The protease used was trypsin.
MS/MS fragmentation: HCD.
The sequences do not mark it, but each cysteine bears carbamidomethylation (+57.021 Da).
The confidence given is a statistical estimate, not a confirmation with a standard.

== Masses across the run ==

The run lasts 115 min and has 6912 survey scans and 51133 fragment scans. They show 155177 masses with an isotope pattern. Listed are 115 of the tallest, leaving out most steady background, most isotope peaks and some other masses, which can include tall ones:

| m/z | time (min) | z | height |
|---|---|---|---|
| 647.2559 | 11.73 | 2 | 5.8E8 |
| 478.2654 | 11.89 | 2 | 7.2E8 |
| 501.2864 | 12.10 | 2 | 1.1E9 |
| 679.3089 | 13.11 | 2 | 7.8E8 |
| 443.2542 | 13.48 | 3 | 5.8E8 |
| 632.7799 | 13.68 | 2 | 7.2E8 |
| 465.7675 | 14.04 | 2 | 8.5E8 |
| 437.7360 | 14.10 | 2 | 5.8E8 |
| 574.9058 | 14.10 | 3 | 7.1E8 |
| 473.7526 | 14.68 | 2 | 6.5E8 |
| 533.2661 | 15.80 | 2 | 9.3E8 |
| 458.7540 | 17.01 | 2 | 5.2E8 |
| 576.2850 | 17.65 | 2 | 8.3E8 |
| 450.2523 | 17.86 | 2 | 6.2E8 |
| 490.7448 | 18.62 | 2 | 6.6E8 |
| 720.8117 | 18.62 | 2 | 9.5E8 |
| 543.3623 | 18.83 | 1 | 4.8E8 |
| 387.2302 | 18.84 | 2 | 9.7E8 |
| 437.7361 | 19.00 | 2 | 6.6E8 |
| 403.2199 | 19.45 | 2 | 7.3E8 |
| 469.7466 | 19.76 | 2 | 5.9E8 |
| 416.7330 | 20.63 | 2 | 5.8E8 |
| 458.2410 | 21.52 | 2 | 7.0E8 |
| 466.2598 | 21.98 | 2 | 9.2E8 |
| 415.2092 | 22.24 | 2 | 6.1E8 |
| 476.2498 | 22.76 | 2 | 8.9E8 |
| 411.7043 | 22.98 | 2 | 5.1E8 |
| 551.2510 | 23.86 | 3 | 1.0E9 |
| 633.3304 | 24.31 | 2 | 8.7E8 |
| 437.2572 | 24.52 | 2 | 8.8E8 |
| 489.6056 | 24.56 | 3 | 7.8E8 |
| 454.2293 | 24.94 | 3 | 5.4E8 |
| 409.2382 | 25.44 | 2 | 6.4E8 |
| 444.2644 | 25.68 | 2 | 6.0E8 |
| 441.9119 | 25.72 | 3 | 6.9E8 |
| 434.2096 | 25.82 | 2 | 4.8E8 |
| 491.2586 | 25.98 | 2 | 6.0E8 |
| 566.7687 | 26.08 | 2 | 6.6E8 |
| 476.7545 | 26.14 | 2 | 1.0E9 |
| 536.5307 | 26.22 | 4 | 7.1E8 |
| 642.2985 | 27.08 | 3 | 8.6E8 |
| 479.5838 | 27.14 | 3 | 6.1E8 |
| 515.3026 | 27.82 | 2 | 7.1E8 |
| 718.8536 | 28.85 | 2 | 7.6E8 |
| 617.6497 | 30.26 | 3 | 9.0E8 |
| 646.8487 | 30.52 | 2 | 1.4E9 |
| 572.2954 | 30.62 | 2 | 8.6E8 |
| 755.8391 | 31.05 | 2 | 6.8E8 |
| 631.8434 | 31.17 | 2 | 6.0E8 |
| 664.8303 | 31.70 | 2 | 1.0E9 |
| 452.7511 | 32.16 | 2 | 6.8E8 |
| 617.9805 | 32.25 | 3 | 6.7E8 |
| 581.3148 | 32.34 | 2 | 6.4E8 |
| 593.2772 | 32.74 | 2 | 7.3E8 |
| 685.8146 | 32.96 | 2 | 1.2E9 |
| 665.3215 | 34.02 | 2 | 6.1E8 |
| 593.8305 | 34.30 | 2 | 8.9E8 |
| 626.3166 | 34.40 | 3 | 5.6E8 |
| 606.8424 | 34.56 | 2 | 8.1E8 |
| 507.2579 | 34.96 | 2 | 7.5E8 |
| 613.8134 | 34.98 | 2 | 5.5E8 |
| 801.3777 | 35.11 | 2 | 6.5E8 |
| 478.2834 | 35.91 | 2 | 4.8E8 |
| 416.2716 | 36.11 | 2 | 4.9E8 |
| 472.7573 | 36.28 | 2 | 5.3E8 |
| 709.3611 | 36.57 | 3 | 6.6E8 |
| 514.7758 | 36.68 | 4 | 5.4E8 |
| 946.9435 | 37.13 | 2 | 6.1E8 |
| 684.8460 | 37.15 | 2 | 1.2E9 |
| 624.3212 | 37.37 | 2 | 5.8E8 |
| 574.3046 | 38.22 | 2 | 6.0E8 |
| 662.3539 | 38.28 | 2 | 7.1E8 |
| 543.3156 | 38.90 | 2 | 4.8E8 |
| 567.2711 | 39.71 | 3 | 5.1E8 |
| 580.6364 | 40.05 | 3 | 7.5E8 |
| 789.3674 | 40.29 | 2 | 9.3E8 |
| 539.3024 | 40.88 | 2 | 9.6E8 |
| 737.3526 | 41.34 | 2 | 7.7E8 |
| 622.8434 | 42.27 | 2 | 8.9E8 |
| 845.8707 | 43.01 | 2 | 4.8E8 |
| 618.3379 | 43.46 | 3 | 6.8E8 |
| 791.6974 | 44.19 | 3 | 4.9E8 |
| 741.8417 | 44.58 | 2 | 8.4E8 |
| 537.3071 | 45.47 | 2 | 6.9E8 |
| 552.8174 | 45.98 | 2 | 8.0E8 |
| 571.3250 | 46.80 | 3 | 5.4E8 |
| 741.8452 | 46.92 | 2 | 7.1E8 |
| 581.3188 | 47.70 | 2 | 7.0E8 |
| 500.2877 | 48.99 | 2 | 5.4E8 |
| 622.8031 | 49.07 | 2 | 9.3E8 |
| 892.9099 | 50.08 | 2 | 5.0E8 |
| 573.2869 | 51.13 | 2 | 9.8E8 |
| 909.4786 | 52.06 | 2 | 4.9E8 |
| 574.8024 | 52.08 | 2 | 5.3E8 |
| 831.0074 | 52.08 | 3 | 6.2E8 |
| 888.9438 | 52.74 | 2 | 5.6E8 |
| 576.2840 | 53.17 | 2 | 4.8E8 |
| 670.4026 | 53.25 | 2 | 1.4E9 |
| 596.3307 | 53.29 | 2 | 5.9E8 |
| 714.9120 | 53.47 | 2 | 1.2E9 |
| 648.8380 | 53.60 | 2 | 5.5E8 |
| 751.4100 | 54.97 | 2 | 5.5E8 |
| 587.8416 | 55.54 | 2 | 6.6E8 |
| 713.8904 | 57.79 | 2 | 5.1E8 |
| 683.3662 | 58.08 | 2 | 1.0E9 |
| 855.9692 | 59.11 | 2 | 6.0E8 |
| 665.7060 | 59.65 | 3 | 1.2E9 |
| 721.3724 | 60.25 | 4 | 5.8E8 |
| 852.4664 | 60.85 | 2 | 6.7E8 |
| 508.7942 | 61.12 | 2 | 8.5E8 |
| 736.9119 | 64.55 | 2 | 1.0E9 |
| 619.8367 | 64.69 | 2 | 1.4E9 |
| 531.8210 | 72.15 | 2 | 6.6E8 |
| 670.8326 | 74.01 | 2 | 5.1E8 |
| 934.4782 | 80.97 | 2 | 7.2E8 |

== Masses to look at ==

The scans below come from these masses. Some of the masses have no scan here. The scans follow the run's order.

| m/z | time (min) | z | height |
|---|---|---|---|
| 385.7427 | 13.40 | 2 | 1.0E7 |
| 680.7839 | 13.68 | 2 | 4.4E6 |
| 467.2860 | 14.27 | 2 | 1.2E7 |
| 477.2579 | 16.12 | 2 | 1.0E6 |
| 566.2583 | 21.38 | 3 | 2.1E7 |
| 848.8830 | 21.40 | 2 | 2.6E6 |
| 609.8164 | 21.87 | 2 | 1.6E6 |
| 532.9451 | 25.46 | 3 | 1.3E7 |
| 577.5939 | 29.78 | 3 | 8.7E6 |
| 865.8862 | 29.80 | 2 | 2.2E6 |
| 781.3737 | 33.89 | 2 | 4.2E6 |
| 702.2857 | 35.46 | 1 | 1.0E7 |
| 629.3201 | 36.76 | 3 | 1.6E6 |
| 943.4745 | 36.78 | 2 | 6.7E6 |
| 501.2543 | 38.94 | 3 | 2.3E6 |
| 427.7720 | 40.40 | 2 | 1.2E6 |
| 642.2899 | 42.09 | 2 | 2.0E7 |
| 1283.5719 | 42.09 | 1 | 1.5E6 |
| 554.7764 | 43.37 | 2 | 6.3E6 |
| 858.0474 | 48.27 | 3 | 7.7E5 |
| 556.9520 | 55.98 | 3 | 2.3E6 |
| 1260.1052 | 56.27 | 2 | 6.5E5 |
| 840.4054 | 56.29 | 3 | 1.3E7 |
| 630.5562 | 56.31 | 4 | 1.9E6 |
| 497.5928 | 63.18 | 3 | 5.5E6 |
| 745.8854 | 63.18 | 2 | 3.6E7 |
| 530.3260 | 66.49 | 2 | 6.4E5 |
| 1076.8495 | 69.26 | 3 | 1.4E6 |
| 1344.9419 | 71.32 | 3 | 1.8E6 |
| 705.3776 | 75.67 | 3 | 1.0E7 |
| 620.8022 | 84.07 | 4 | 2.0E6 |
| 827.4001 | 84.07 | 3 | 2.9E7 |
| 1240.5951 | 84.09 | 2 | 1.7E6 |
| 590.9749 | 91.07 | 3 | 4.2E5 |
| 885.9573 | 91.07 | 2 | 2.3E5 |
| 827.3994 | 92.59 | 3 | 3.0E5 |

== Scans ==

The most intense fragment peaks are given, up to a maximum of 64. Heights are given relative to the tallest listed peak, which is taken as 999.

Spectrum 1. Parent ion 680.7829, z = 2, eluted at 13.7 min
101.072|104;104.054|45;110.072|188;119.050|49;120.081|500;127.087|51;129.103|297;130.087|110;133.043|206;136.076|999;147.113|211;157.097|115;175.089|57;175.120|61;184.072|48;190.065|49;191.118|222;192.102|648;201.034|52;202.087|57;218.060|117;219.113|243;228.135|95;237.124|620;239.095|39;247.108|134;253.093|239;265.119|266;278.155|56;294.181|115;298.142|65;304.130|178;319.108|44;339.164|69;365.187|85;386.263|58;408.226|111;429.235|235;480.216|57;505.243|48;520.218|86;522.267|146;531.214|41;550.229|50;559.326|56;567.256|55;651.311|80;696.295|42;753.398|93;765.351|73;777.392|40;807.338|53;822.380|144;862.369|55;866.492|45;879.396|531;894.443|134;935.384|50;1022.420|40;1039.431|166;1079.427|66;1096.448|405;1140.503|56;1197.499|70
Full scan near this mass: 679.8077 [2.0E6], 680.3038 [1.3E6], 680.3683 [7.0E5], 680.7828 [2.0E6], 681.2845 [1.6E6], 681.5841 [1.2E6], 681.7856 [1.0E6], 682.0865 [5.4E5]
Best candidate: YTGCGGNENNFK, 99%
Ion assignments: {"y1": 147.11, "y2": 294.18, "y3": 408.23, "y4": 522.27, "y5": 651.31, "y6": 765.35, "y7": 822.38, "y8": 879.40, "y9": 1039.43, "y9(2+)": 520.22, "y10": 1096.45, "y11": 1197.50, "b2": 265.12, "y1-18": 129.10, "y1-17": 130.09, "y4-17": 505.24, "y8-17": 862.37, "y10-17": 1079.43, "b2-18": 247.11, "b3-18": 304.13, "a2": 237.12, "int. GC-28": 190.07, "int. GC": 218.06, "int. TGC": 319.11, "imm. F": 120.08, "imm. C(cam)": 133.04, "imm. Y": 136.08}

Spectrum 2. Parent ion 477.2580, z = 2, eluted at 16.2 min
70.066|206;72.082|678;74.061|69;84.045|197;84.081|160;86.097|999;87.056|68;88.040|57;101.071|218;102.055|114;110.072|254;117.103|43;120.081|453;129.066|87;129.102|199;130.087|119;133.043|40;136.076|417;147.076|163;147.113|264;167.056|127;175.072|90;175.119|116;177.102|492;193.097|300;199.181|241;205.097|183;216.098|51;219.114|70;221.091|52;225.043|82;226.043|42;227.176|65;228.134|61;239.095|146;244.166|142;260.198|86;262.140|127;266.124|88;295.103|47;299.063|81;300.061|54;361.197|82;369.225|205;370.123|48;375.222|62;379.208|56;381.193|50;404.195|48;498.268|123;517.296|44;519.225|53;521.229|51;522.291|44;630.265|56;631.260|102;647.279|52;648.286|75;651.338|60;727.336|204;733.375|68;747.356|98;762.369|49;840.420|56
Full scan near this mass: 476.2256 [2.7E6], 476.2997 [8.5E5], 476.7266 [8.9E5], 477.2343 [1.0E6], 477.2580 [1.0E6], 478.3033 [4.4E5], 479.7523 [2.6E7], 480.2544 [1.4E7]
Best candidate: ILNDEPPR, 98%
Ion assignments: {"y1": 175.12, "y3": 369.23, "y4": 498.27, "y6": 727.34, "y7": 840.42, "b2": 227.18, "b7-17": 762.37, "a2": 199.18, "imm. P": 70.07, "imm. E-18": 84.05, "imm. L/I": 86.10, "imm. N": 87.06, "imm. D": 88.04, "imm. E": 102.06}

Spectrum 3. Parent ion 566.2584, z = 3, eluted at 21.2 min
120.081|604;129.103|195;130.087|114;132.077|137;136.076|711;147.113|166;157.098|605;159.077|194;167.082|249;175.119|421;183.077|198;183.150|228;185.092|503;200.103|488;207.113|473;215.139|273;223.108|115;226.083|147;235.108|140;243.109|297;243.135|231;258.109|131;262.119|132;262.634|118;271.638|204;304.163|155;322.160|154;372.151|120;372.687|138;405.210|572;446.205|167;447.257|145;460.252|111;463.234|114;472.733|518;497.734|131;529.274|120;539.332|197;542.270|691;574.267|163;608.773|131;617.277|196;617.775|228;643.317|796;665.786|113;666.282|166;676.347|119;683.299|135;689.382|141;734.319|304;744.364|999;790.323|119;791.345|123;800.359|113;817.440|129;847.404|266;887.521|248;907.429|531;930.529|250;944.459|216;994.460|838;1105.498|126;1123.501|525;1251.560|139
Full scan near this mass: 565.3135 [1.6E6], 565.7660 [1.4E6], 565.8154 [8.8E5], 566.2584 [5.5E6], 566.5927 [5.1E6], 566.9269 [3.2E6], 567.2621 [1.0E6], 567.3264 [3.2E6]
Best candidate: PSFNQESYTTHTER, 99%
Ion assignments: {"y1": 175.12, "y2": 304.16, "y3": 405.21, "y4": 542.27, "y4(2+)": 271.64, "y5": 643.32, "y5(2+)": 322.16, "y6": 744.36, "y6(2+)": 372.69, "y7": 907.43, "y8": 994.46, "y8(2+)": 497.73, "y9": 1123.50, "y10": 1251.56, "y11(2+)": 683.30, "y13(2+)": 800.36, "b2": 185.09, "b4": 446.21, "b5": 574.27, "y4-18(2+)": 262.63, "y9-18": 1105.50, "y10-18(2+)": 617.28, "y10-17(2+)": 617.78, "y13-18(2+)": 791.35, "b2-18": 167.08, "a2": 157.10, "int. SF-28": 207.11, "int. SF": 235.11, "int. NQ": 243.11, "int. QE": 258.11, "int. FN": 262.12, "int. NQE": 372.15, "imm. F": 120.08, "imm. Y": 136.08}

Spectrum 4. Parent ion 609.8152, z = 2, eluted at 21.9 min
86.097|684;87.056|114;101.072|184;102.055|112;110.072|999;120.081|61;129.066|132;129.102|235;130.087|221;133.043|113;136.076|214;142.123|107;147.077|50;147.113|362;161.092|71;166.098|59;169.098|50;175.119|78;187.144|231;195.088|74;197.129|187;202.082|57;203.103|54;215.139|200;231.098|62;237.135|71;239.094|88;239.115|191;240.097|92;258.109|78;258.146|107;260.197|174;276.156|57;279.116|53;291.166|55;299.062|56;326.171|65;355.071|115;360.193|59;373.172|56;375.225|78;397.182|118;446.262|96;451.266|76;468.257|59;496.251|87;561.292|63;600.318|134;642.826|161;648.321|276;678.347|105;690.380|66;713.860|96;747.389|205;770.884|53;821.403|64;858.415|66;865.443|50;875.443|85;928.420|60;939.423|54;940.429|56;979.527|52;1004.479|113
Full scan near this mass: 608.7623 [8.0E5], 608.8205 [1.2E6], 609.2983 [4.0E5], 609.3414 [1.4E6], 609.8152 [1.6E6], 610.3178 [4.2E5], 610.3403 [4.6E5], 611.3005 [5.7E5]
Best candidate: LTEQVSDAVEK, 99%
Ion assignments: {"y1": 147.11, "y2": 276.16, "y3": 375.23, "y4": 446.26, "y5": 561.29, "y6": 648.32, "y7": 747.39, "y8": 875.44, "b2": 215.14, "y1-18": 129.10, "y1-17": 130.09, "y2-18": 258.15, "y8-17": 858.42, "b2-18": 197.13, "b3-18": 326.17, "a2": 187.14, "int. VSDA": 373.17, "imm. L/I": 86.10, "imm. Q": 101.07, "imm. E": 102.06}

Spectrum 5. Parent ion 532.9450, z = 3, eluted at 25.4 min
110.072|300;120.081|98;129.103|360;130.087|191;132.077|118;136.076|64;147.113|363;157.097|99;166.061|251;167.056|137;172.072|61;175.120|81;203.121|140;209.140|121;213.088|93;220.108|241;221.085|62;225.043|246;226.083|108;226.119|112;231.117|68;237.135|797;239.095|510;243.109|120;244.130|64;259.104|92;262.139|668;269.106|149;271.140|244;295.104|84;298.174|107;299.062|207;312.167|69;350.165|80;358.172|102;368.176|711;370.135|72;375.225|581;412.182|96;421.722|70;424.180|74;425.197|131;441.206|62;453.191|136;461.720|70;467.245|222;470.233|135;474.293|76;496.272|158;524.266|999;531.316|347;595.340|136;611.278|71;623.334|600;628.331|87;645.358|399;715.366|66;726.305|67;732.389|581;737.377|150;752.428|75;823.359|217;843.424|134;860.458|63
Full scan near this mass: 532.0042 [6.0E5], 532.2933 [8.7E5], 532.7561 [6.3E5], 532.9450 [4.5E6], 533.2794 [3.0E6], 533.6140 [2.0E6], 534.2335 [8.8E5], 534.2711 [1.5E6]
Best candidate: VHMVGVNQSNGVIDK, 99%
Ion assignments: {"y1": 147.11, "y2": 262.14, "y3": 375.23, "y4": 474.29, "y5": 531.32, "y6": 645.36, "y7": 732.39, "b2": 237.14, "b3": 368.18, "b4": 467.25, "b5": 524.27, "b6": 623.33, "b6(2+)": 312.17, "b7": 737.38, "y1-18": 129.10, "y1-17": 130.09, "y2-18": 244.13, "y6-17": 628.33, "y7-17": 715.37, "y8-17": 843.42, "y8-18(2+)": 421.72, "b3-18": 350.17, "a2": 209.14, "a5": 496.27, "a6": 595.34, "int. VG": 157.10, "int. NG": 172.07, "int. MV-28": 203.12, "int. MV": 231.12, "int. NQ": 243.11, "int. SNG": 259.10, "int. HM": 269.11, "int. GVN": 271.14, "int. SNGV": 358.17, "int. HMVG": 425.20, "imm. H": 110.07}

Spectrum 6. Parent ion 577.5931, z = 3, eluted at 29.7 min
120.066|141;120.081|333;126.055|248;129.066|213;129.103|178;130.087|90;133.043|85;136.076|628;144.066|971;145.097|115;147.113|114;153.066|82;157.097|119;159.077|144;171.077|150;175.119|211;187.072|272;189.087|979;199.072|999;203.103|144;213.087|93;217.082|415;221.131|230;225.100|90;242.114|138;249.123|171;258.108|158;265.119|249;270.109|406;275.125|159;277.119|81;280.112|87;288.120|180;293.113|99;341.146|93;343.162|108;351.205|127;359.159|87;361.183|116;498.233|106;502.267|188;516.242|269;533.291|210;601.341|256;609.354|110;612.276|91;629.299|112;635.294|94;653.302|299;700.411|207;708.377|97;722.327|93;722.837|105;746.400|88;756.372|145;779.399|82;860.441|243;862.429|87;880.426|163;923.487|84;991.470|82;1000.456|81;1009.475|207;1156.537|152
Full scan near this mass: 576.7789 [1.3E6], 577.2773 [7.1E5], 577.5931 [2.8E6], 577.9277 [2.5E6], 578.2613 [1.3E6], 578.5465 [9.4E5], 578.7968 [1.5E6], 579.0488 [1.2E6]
Best candidate: DTAGETFENIHHSATT, 99%
Ion assignments: {"y1": 120.07, "y5": 516.24, "y6": 653.30, "y8": 880.43, "y9": 1009.48, "y10": 1156.54, "y11(2+)": 629.30, "y13(2+)": 722.33, "b2": 217.08, "b3": 288.12, "y2-18": 203.10, "y5-18": 498.23, "y6-18": 635.29, "y8-18": 862.43, "y9-18": 991.47, "b2-18": 199.07, "b3-18": 270.11, "a2": 189.09, "int. AG": 129.07, "int. SA": 159.08, "int. GE": 187.07, "int. TF-28": 221.13, "int. HS": 225.10, "int. TF": 249.12, "int. AGE": 258.11, "int. HH": 275.13, "int. FE": 277.12, "int. TAGE": 359.16, "imm. F": 120.08}

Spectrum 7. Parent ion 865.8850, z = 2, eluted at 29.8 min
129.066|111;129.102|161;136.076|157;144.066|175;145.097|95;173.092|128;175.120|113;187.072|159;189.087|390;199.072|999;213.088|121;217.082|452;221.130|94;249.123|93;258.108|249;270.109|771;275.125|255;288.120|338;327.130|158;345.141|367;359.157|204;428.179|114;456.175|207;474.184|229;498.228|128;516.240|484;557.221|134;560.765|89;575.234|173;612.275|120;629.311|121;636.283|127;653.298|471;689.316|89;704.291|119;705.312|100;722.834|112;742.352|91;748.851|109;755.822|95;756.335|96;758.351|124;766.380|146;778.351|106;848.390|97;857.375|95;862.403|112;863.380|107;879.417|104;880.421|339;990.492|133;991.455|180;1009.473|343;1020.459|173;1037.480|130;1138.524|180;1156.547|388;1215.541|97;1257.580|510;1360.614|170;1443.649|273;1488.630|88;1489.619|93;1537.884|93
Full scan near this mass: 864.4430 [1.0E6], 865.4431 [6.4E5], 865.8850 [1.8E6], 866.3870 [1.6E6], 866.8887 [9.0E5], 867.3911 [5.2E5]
Same neutral mass as scan 6, in a different charge state and at about the same time. Recurring here: that scan's b2, b3, y5, y6, y8, y9 and y10.
Best candidate: DTAGETFENIHHSATT, 99%
Ion assignments: {"y5": 516.24, "y6": 653.30, "y7": 766.38, "y8": 880.42, "y9": 1009.47, "y10": 1156.55, "y11": 1257.58, "y13": 1443.65, "b2": 217.08, "b3": 288.12, "b4": 345.14, "b5": 474.18, "b6": 575.23, "b11": 1215.54, "b14(2+)": 755.82, "y5-18": 498.23, "y8-18": 862.40, "y9-18": 991.46, "y10-18": 1138.52, "y14-18(2+)": 748.85, "b2-18": 199.07, "b3-18": 270.11, "b4-18": 327.13, "b5-18": 456.18, "b6-18": 557.22, "b7-18": 704.29, "a2": 189.09, "p-17(2+)": 857.38, "int. AG": 129.07, "int. TA-28": 145.10, "int. TA": 173.09, "int. GE": 187.07, "int. TF-28": 221.13, "int. TF": 249.12, "int. AGE": 258.11, "int. HH": 275.13, "int. TAGE": 359.16}

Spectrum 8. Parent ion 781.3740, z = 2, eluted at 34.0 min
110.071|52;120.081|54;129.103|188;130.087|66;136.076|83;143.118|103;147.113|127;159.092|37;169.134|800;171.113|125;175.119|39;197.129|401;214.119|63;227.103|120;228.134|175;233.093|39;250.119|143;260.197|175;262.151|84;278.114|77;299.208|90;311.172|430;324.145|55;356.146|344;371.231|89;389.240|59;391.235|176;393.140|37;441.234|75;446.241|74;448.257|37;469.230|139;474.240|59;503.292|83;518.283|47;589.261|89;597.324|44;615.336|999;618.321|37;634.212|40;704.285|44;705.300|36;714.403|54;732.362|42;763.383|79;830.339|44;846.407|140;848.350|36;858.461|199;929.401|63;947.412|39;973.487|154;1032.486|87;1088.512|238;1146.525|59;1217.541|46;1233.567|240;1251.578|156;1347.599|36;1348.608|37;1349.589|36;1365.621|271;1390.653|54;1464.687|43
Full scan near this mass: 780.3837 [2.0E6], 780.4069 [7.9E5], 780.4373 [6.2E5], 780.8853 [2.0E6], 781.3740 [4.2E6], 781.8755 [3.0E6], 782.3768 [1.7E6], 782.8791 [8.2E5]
Best candidate: PVNYDDGSVPEEIK, 99%
Ion assignments: {"y1": 147.11, "y2": 260.20, "y3": 389.24, "y4": 518.28, "y5": 615.34, "y6": 714.40, "y8": 858.46, "y9": 973.49, "y10": 1088.51, "y11": 1251.58, "y12": 1365.62, "y13": 1464.69, "b2": 197.13, "b3": 311.17, "b4": 474.24, "b5": 589.26, "b6": 704.29, "b8": 848.35, "b9": 947.41, "y1-18": 129.10, "y1-17": 130.09, "y3-18": 371.23, "y5-18": 597.32, "y11-18": 1233.57, "y12-18": 1347.60, "b8-18": 830.34, "b9-18": 929.40, "a2": 169.13, "a4": 446.24, "int. VN": 214.12, "int. PE": 227.10, "int. NY-28": 250.12, "int. NY": 278.11, "int. PEE": 356.15, "int. NYD": 393.14, "int. PEEI": 469.23, "imm. Y": 136.08, "y12-18 isotope": 1348.61}

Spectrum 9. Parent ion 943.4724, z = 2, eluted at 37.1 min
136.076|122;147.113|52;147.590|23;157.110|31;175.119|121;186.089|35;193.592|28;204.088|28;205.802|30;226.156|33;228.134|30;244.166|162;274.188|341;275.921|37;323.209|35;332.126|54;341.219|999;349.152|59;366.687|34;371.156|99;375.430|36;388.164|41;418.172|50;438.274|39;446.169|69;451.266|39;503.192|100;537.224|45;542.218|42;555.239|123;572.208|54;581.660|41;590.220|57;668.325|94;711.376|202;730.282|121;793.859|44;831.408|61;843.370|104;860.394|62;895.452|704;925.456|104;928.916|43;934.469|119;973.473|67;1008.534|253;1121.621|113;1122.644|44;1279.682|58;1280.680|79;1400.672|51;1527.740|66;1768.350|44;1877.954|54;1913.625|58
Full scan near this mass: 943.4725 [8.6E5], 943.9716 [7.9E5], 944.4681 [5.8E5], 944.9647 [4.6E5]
Best candidate: QGYGGGSGTIIPSPASDPPK, 99%
Ion assignments: {"y1": 147.11, "y2": 244.17, "y3": 341.22, "y7": 711.38, "y9": 895.45, "y10": 1008.53, "y11": 1121.62, "y13": 1279.68, "b2": 186.09, "b3": 349.15, "y2-18": 226.16, "y3-18": 323.21, "b3-17": 332.13, "b4-18": 388.16, "b5-17": 446.17, "b6-17": 503.19, "b7-17": 590.22, "b10-18": 860.39, "b11-18": 973.47, "p-18(2+)": 934.47, "int. PASD": 371.16, "int. PSPASD": 555.24, "imm. Y": 136.08, "y13 isotope": 1280.68}

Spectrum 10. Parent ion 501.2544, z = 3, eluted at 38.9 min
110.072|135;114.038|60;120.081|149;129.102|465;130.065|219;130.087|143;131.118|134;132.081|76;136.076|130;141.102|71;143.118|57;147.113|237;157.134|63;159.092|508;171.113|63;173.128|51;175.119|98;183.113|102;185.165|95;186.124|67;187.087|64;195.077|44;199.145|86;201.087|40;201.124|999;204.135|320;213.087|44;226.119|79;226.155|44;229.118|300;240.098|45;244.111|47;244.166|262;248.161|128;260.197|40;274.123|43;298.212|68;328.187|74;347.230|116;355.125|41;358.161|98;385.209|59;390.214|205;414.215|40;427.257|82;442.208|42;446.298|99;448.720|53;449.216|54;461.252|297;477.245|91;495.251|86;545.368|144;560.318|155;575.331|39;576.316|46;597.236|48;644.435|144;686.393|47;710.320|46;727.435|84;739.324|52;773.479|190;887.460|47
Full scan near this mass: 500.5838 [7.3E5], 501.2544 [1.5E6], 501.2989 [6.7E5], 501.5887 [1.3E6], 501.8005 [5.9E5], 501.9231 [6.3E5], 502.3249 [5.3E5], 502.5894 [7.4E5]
Best candidate: QEDKPTGWVAWGK, 90%
Ion assignments: {"y1": 147.11, "y2": 204.14, "y3": 390.21, "y4": 461.25, "y5": 560.32, "y1-18": 129.10, "y1-17": 130.09, "y2-18": 186.12, "b2-18": 240.10, "b3-18": 355.13, "b7-17": 739.32, "p-18(3+)": 495.25, "int. GWVA": 414.22, "int. PTGW": 442.21, "imm. W": 159.09}

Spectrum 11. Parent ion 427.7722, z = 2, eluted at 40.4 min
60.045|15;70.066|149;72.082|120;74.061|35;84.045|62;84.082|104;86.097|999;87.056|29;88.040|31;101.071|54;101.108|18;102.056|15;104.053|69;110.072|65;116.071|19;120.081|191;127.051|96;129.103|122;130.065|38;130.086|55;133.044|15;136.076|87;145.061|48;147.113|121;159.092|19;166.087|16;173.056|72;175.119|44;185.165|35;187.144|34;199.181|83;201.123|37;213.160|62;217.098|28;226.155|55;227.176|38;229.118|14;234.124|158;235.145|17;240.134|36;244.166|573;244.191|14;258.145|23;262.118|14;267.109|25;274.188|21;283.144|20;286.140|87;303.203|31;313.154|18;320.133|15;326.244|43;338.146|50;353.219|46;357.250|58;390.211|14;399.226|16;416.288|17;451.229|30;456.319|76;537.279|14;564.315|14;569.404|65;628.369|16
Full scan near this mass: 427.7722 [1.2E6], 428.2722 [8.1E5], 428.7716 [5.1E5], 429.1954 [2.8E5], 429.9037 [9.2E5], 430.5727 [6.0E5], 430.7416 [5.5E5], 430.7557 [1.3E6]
Best candidate: GDLIVIPK, 99%
Ion assignments: {"y1": 147.11, "y2": 244.17, "y3": 357.25, "y4": 456.32, "y5": 569.40, "b2": 173.06, "b3": 286.14, "b4": 399.23, "y1-18": 129.10, "y1-17": 130.09, "y2-18": 226.16, "a2": 145.06, "a3": 258.15, "int. IV-28": 185.17, "int. LI-28": 199.18, "int. DL-28": 201.12, "int. IV": 213.16, "int. LI": 227.18, "int. DL": 229.12, "int. LIV": 326.24, "imm. P": 70.07, "imm. V": 72.08, "imm. K-17": 84.08, "imm. L/I": 86.10, "imm. D": 88.04, "imm. K": 101.11}

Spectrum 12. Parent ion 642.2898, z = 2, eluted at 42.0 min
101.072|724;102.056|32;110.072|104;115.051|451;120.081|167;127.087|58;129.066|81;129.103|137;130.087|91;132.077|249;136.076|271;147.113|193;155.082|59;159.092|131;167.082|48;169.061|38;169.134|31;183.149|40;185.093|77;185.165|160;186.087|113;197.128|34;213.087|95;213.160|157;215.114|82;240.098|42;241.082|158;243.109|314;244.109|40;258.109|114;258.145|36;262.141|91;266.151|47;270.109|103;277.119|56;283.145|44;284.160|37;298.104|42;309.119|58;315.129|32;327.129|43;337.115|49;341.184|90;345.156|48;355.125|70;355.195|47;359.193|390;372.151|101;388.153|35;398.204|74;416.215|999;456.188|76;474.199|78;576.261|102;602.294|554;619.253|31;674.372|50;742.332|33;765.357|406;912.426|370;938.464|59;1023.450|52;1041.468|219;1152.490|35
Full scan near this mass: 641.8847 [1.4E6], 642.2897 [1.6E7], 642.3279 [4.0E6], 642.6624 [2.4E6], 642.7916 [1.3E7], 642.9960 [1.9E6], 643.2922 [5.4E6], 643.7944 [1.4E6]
Best candidate: GGQEFYWGPDK, 99%
Ion assignments: {"y1": 147.11, "y2": 262.14, "y3": 359.19, "y4": 416.22, "y5": 602.29, "y6": 765.36, "y7": 912.43, "y8": 1041.47, "b2": 115.05, "b3": 243.11, "b4": 372.15, "y1-18": 129.10, "y1-17": 130.09, "y3-18": 341.18, "y4-18": 398.20, "y8-18": 1023.45, "y9-18(2+)": 576.26, "b4-17": 355.13, "a3": 215.11, "int. GP-28": 127.09, "int. GP": 155.08, "int. PD-28": 185.09, "int. GQ": 186.09, "int. PD": 213.09, "int. QE-18": 240.10, "int. WG": 244.11, "int. QE": 258.11, "int. GPD": 270.11, "int. EF": 277.12, "int. GQE": 315.13, "int. WGPD": 456.19, "imm. Q": 101.07, "imm. E": 102.06, "imm. F": 120.08, "imm. Y": 136.08, "imm. W": 159.09}

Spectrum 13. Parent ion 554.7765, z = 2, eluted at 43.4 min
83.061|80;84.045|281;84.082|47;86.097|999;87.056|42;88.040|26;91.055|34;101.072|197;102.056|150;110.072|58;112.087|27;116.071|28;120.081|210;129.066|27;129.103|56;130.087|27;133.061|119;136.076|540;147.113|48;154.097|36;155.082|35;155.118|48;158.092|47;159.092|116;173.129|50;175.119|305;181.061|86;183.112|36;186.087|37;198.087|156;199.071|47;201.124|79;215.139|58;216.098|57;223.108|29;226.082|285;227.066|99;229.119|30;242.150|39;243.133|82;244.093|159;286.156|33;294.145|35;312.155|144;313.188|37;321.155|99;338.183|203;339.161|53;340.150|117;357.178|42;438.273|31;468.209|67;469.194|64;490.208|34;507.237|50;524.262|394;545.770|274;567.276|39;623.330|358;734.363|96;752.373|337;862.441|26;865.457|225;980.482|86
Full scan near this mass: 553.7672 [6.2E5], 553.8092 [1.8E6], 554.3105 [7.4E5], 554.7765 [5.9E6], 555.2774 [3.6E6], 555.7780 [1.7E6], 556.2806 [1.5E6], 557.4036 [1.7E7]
Best candidate: QDIEVWYR, 99%
Ion assignments: {"y1": 175.12, "y2": 338.18, "y3": 524.26, "y4": 623.33, "y5": 752.37, "y6": 865.46, "y7": 980.48, "b2": 244.09, "b3": 357.18, "y1-17": 158.09, "y2-17": 321.16, "y3-17": 507.24, "y5-18": 734.36, "b2-18": 226.08, "b2-17": 227.07, "b3-17": 340.15, "b4-18": 468.21, "b4-17": 469.19, "b5-18": 567.28, "a1": 101.07, "a2": 216.10, "p-18(2+)": 545.77, "int. DI-28": 201.12, "int. IE-28": 215.14, "int. DI": 229.12, "int. IE": 243.13, "int. VW": 286.16, "imm. E-18": 84.05, "imm. L/I": 86.10, "imm. D": 88.04, "imm. E": 102.06, "imm. R-17": 112.09, "imm. Y": 136.08, "imm. W": 159.09}

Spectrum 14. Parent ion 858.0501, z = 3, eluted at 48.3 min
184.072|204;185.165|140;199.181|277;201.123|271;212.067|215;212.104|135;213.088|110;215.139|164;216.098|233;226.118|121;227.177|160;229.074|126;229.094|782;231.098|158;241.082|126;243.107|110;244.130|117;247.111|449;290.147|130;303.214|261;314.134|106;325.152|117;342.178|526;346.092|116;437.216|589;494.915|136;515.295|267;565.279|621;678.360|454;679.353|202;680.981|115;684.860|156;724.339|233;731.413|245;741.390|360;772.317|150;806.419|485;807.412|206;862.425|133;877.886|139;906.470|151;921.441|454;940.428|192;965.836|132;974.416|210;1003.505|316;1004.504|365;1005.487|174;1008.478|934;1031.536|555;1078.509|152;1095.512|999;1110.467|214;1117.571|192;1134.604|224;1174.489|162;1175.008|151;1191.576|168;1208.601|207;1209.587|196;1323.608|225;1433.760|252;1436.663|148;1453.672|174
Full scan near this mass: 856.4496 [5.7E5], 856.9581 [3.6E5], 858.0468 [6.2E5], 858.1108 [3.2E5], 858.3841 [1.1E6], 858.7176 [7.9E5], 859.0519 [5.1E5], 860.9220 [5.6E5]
Best candidate: NNLSSSGETTEEDLSSDQLQFDR, 99%
Ion assignments: {"y2": 290.15, "y3": 437.22, "y4": 565.28, "y5": 678.36, "y6": 806.42, "y7": 921.44, "y8": 1008.48, "y9": 1095.51, "y10": 1208.60, "y11": 1323.61, "b2": 229.09, "b3": 342.18, "y10-17": 1191.58, "b2-17": 212.07, "b3-17": 325.15, "b8-17": 772.32, "b10-17": 974.42, "int. LS": 201.12, "int. ET-18": 213.09, "int. ET": 231.10}

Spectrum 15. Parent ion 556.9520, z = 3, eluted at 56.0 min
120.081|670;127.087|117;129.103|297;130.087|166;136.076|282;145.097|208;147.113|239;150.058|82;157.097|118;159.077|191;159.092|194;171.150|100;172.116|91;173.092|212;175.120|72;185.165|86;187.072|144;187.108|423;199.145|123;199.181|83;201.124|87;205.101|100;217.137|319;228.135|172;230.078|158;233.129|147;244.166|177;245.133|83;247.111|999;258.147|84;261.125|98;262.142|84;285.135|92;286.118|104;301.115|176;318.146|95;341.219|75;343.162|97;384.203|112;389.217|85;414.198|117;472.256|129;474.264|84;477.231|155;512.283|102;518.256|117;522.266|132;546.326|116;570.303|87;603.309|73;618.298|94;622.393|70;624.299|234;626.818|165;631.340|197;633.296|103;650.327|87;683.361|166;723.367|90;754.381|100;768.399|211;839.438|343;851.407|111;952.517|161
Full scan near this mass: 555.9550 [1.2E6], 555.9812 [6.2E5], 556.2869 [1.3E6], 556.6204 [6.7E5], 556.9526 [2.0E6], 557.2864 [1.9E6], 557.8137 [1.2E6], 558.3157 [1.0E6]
Best candidate: ATMLNDAIAHLENQK, 99%
Ion assignments: {"y1": 147.11, "y3": 389.22, "y4": 518.26, "y5": 631.34, "y6": 768.40, "y7": 839.44, "y8": 952.52, "y9(2+)": 512.28, "y11(2+)": 626.82, "y12(2+)": 683.36, "b2": 173.09, "y1-18": 129.10, "y1-17": 130.09, "y2-17": 258.15, "a2": 145.10, "int. NDA": 301.12, "int. LND": 343.16, "int. LNDA": 414.20}

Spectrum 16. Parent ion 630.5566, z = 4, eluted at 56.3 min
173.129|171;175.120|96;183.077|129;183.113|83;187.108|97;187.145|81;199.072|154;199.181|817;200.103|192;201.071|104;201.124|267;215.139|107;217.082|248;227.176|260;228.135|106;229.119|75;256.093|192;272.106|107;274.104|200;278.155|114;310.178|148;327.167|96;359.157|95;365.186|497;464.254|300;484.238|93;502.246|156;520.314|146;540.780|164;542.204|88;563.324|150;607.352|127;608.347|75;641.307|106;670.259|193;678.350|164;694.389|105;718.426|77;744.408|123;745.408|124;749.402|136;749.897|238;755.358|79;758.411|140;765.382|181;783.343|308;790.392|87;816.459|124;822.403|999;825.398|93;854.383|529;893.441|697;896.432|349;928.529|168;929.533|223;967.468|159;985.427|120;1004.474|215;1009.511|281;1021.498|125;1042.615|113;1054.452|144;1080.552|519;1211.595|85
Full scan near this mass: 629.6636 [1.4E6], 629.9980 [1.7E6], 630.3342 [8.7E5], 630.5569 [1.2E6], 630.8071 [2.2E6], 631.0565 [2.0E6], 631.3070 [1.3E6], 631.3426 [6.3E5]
Best candidate: LISGEHMGALAMSEAQAGSDVVSMK, 99%
Ion assignments: {"y2": 278.16, "y3": 365.19, "y4": 464.25, "y5": 563.32, "y6": 678.35, "y7": 765.38, "y8": 822.40, "y9": 893.44, "y10": 1021.50, "b2": 227.18, "b8": 825.40, "b9": 896.43, "b10": 1009.51, "b11": 1080.55, "b11(2+)": 540.78, "b12": 1211.60, "y10-17": 1004.47, "y10-18(2+)": 502.25, "a2": 199.18, "int. IS-28": 173.13, "int. IS-18": 183.11, "int. VS": 187.11, "int. SE-18": 199.07, "int. AQ": 200.10, "int. IS": 201.12, "int. SE": 217.08, "int. SGE-18": 256.09, "int. SGE": 274.10, "int. GSDV": 359.16}

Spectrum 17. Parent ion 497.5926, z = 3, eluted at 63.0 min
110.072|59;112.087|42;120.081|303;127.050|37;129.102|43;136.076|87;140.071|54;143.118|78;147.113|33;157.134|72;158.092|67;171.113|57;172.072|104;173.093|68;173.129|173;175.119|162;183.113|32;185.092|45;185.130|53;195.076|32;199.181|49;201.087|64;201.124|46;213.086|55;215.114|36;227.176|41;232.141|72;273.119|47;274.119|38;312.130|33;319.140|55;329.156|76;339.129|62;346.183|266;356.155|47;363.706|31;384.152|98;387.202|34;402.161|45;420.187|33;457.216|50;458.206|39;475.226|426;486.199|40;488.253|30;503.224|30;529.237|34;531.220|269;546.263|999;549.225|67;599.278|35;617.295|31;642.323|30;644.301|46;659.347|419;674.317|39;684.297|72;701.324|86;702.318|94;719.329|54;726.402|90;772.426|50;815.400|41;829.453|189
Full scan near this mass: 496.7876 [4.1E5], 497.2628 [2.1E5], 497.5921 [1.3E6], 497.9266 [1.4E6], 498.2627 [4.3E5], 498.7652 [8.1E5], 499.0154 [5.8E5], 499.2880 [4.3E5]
Best candidate: ETGNFLGLLAENGR, 99%
Ion assignments: {"y1": 175.12, "y2": 232.14, "y3": 346.18, "y4": 475.23, "y5": 546.26, "y6": 659.35, "y7": 772.43, "y8": 829.45, "b4": 402.16, "b5": 549.23, "b7": 719.33, "y1-17": 158.09, "y2-17": 215.11, "y3-17": 329.16, "y4-18": 457.22, "y5-17": 529.24, "y6-17": 642.32, "b2-18": 213.09, "b4-18": 384.15, "b5-18": 531.22, "b6-18": 644.30, "b7-18": 701.32, "b8-17": 815.40, "int. LG-28": 143.12, "int. LA-28": 157.13, "int. LG": 171.11, "int. GN": 172.07, "int. AE-28": 173.09, "int. LA": 185.13, "int. LL-28": 199.18, "int. AE": 201.09, "int. LL": 227.18, "int. TGN": 273.12, "int. GNF": 319.14, "int. TGNF": 420.19, "imm. R-17": 112.09, "imm. F": 120.08}

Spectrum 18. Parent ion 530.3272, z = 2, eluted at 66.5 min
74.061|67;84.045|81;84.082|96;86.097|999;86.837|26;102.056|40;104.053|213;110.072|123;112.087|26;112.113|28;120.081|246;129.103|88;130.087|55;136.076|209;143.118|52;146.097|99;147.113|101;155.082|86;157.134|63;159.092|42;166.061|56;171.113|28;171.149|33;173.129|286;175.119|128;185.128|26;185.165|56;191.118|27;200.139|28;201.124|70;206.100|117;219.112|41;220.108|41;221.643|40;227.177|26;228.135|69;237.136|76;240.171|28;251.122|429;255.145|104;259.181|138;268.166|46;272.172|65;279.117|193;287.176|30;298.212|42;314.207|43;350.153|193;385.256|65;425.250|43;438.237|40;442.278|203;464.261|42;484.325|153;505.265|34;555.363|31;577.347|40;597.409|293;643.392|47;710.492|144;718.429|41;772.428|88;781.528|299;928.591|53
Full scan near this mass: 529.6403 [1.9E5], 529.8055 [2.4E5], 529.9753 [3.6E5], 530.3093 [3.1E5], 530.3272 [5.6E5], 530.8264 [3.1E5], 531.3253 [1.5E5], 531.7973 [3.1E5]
Best candidate: MFAILVLPR, 90%
Ion assignments: {"y1": 175.12, "y2": 272.17, "y3": 385.26, "y4": 484.33, "y5": 597.41, "y6": 710.49, "y7": 781.53, "y8": 928.59, "b2": 279.12, "b3": 350.15, "y2-17": 255.15, "a2": 251.12, "int. AI-28": 157.13, "int. AI": 185.13, "int. FA-28": 191.12, "int. FA": 219.11, "int. IL": 227.18, "int. AIL": 298.21, "imm. L/I": 86.10, "imm. M": 104.05, "imm. R-17": 112.09, "imm. F": 120.08}

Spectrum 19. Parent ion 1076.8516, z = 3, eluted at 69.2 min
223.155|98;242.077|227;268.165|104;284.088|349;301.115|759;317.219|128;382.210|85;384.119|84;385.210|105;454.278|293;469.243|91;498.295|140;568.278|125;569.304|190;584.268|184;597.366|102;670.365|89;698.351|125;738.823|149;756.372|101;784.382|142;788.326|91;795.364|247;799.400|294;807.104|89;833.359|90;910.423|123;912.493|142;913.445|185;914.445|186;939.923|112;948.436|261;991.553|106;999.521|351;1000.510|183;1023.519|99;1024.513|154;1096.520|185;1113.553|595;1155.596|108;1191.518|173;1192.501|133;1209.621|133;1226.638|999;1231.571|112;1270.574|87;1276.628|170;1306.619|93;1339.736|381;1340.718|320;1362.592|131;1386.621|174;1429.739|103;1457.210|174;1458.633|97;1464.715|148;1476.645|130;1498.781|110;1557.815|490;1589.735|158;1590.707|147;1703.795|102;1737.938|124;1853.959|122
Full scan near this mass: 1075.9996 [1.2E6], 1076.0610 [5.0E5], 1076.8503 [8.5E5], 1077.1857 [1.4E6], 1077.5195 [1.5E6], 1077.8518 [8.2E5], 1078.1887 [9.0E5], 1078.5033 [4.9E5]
Best candidate: NGEPLGNSDSIEYDGNNLILNSLTEDHIGK, 90%
Ion assignments: {"y3": 317.22, "y4": 454.28, "y5": 569.30, "y6": 698.35, "y7": 799.40, "y8": 912.49, "y9": 999.52, "y10": 1113.55, "y11": 1226.64, "y12": 1339.74, "y12(2+)": 670.37, "y16": 1737.94, "y27(2+)": 1464.72, "b3": 301.12, "b6": 568.28, "y10-17": 1096.52, "y11-17": 1209.62, "b3-17": 284.09, "int. PLG": 268.17, "int. PLGN": 382.21, "int. PLGNS": 469.24, "int. PLGNSD": 584.27}

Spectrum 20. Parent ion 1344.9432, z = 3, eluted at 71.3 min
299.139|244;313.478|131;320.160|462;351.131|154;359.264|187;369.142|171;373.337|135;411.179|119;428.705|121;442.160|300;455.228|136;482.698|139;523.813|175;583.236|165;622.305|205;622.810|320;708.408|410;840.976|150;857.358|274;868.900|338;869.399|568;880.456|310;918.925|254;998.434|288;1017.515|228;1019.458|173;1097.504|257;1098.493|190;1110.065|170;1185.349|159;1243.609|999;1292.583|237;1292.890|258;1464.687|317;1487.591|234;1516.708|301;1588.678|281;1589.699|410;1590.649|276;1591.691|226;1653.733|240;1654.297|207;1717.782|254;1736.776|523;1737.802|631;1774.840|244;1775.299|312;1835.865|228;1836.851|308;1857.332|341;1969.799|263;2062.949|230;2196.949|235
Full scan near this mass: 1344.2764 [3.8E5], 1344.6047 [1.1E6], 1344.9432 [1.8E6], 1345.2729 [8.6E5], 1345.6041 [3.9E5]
Best candidate: GVYYDEECSSEELDHGVLLVGYGTDPEHGDYWIVK picked at isotope +2, 90%
Ion assignments: {"y3": 359.26, "y5": 708.41, "y7": 880.46, "y8": 1017.52, "y10": 1243.61, "y10(2+)": 622.31, "y13": 1516.71, "y15": 1736.78, "y15(2+)": 868.90, "y16": 1835.87, "y26(2+)": 1464.69, "b3": 320.16, "b17": 1969.80, "b19(2+)": 1098.49, "int. YYD": 442.16, "y10(2+) isotope": 622.81, "y15(2+) isotope": 869.40}

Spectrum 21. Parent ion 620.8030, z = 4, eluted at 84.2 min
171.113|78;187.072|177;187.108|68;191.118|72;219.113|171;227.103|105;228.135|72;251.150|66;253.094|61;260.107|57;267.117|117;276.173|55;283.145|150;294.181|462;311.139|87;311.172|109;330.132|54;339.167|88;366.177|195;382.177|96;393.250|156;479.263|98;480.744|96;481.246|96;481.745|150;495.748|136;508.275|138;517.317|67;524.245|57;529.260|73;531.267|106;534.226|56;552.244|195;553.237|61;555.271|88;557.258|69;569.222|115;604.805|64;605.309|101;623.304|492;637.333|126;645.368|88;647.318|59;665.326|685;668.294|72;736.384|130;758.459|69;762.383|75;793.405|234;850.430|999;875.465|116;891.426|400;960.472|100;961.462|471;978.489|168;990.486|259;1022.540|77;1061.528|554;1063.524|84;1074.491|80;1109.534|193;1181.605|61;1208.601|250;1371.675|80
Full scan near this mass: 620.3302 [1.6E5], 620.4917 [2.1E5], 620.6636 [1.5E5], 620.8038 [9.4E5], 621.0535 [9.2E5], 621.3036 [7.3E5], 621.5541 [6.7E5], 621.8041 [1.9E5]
Best candidate: GELDHLPEVAFYMQGGIDDVFK, 99%
Ion assignments: {"y2": 294.18, "y3": 393.25, "y4": 508.28, "y5": 623.30, "y6": 736.38, "y7": 793.41, "y8": 850.43, "y9": 978.49, "y10": 1109.53, "y10(2+)": 555.27, "b2": 187.07, "b5": 552.24, "b6": 665.33, "b7": 762.38, "b8": 891.43, "b9": 990.49, "b9(2+)": 495.75, "b10": 1061.53, "b10(2+)": 531.27, "b11": 1208.60, "b11(2+)": 604.81, "b12": 1371.68, "y2-18": 276.17, "y9-18": 960.47, "y9-17": 961.46, "y9-18(2+)": 480.74, "b5-18": 534.23, "b6-18": 647.32, "a5": 524.25, "a6": 637.33, "int. VA": 171.11, "int. AF-28": 191.12, "int. AF": 219.11, "int. PE": 227.10, "int. GGI": 228.14, "int. HL": 251.15, "int. DH": 253.09, "int. MQ": 260.11, "int. FY-28": 283.15, "int. FY": 311.14, "int. DDV": 330.13, "int. LDH": 366.18, "int. AFY": 382.18, "int. LDHL": 479.26, "int. VAFY": 481.25}

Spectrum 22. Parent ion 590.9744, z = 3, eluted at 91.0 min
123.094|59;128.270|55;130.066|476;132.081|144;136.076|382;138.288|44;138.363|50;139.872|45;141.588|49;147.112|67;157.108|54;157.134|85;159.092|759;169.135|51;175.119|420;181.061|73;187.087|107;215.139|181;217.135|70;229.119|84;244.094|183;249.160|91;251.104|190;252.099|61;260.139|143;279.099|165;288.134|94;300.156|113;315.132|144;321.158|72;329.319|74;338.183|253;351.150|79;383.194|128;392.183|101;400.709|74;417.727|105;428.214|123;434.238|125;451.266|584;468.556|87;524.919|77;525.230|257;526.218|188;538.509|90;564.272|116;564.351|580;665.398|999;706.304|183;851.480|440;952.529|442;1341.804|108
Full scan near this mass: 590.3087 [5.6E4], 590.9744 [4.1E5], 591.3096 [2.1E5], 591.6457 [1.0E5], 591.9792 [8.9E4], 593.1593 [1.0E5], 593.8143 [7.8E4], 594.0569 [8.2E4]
Best candidate: QDAIDYLTWTLLYR, 99%
Ion assignments: {"y1": 175.12, "y2": 338.18, "y3": 451.27, "y4": 564.35, "y5": 665.40, "y6": 851.48, "y7": 952.53, "b2": 244.09, "b3": 315.13, "b4": 428.21, "b6": 706.30, "y1-18": 157.11, "y2-17": 321.16, "y3-17": 434.24, "y6-17(2+)": 417.73, "b5-18": 525.23, "b5-17": 526.22, "int. LT": 215.14, "int. ID": 229.12, "int. DY-28": 251.10, "int. TW-28": 260.14, "int. DY": 279.10, "int. TW": 288.13, "int. DAI": 300.16, "int. IDY": 392.18, "imm. Y": 136.08, "imm. W": 159.09}

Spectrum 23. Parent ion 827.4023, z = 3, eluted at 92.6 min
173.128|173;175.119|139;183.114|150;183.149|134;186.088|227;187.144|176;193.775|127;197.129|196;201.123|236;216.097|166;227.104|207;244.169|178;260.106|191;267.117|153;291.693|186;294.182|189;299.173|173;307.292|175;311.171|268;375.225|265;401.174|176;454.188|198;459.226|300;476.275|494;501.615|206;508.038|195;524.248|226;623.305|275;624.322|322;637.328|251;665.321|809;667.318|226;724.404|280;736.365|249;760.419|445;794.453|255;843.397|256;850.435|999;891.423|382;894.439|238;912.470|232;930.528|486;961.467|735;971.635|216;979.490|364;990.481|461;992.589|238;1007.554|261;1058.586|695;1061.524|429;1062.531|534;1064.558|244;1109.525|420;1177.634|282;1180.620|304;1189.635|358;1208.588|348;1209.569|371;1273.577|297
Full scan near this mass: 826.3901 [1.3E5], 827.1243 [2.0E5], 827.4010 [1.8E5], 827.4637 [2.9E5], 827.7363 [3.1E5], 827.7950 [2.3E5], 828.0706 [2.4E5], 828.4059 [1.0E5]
The same neutral mass as scan 21, in a different charge state, but 8 min later. The peaks in common include that scan's b8, b9, b10, b11, y2, y5, y8 and y10.
Best candidate: GELDHLPEVAFYMQGGIDDVFK, 90%
Ion assignments: {"y2": 294.18, "y3(2+)": 197.13, "y5": 623.31, "y8": 850.44, "y10": 1109.53, "b6": 665.32, "b8": 891.42, "b9": 990.48, "b10": 1061.52, "b11": 1208.59, "y9-17": 961.47, "a6": 637.33, "b10 isotope": 1062.53}

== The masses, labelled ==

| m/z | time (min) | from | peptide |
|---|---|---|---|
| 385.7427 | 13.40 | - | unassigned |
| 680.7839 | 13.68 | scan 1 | YTGCGGNENNFK |
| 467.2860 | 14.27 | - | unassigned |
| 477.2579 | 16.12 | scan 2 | ILNDEPPR |
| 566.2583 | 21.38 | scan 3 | PSFNQESYTTHTER |
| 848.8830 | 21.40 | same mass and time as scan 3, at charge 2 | PSFNQESYTTHTER |
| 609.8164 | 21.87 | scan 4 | LTEQVSDAVEK |
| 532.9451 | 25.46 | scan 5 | VHMVGVNQSNGVIDK |
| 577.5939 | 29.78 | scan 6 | DTAGETFENIHHSATT |
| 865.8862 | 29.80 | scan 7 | DTAGETFENIHHSATT |
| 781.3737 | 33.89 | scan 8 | PVNYDDGSVPEEIK |
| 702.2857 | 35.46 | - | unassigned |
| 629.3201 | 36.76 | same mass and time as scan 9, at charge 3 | QGYGGGSGTIIPSPASDPPK |
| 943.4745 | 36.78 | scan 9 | QGYGGGSGTIIPSPASDPPK |
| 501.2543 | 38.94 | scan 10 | QEDKPTGWVAWGK |
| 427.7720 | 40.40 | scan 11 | GDLIVIPK |
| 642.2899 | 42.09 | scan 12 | GGQEFYWGPDK |
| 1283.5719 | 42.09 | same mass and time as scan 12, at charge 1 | GGQEFYWGPDK |
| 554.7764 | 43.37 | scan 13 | QDIEVWYR |
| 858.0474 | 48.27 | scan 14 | NNLSSSGETTEEDLSSDQLQFDR |
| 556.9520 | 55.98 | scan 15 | ATMLNDAIAHLENQK |
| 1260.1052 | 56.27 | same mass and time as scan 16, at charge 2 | LISGEHMGALAMSEAQAGSDVVSMK |
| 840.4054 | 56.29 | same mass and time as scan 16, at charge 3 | LISGEHMGALAMSEAQAGSDVVSMK |
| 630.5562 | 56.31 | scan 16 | LISGEHMGALAMSEAQAGSDVVSMK |
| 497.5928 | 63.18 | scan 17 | ETGNFLGLLAENGR |
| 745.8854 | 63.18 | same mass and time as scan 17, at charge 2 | ETGNFLGLLAENGR |
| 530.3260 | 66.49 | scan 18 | MFAILVLPR |
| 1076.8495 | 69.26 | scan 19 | NGEPLGNSDSIEYDGNNLILNSLTEDHIGK |
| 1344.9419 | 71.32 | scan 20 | GVYYDEECSSEELDHGVLLVGYGTDPEHGDYWIVK picked at isotope +2 |
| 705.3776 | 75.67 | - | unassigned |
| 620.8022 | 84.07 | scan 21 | GELDHLPEVAFYMQGGIDDVFK |
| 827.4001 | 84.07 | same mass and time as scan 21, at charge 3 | GELDHLPEVAFYMQGGIDDVFK |
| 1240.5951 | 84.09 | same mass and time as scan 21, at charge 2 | GELDHLPEVAFYMQGGIDDVFK |
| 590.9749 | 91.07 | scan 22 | QDAIDYLTWTLLYR |
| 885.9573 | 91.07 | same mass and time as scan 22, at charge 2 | QDAIDYLTWTLLYR |
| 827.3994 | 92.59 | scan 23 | GELDHLPEVAFYMQGGIDDVFK |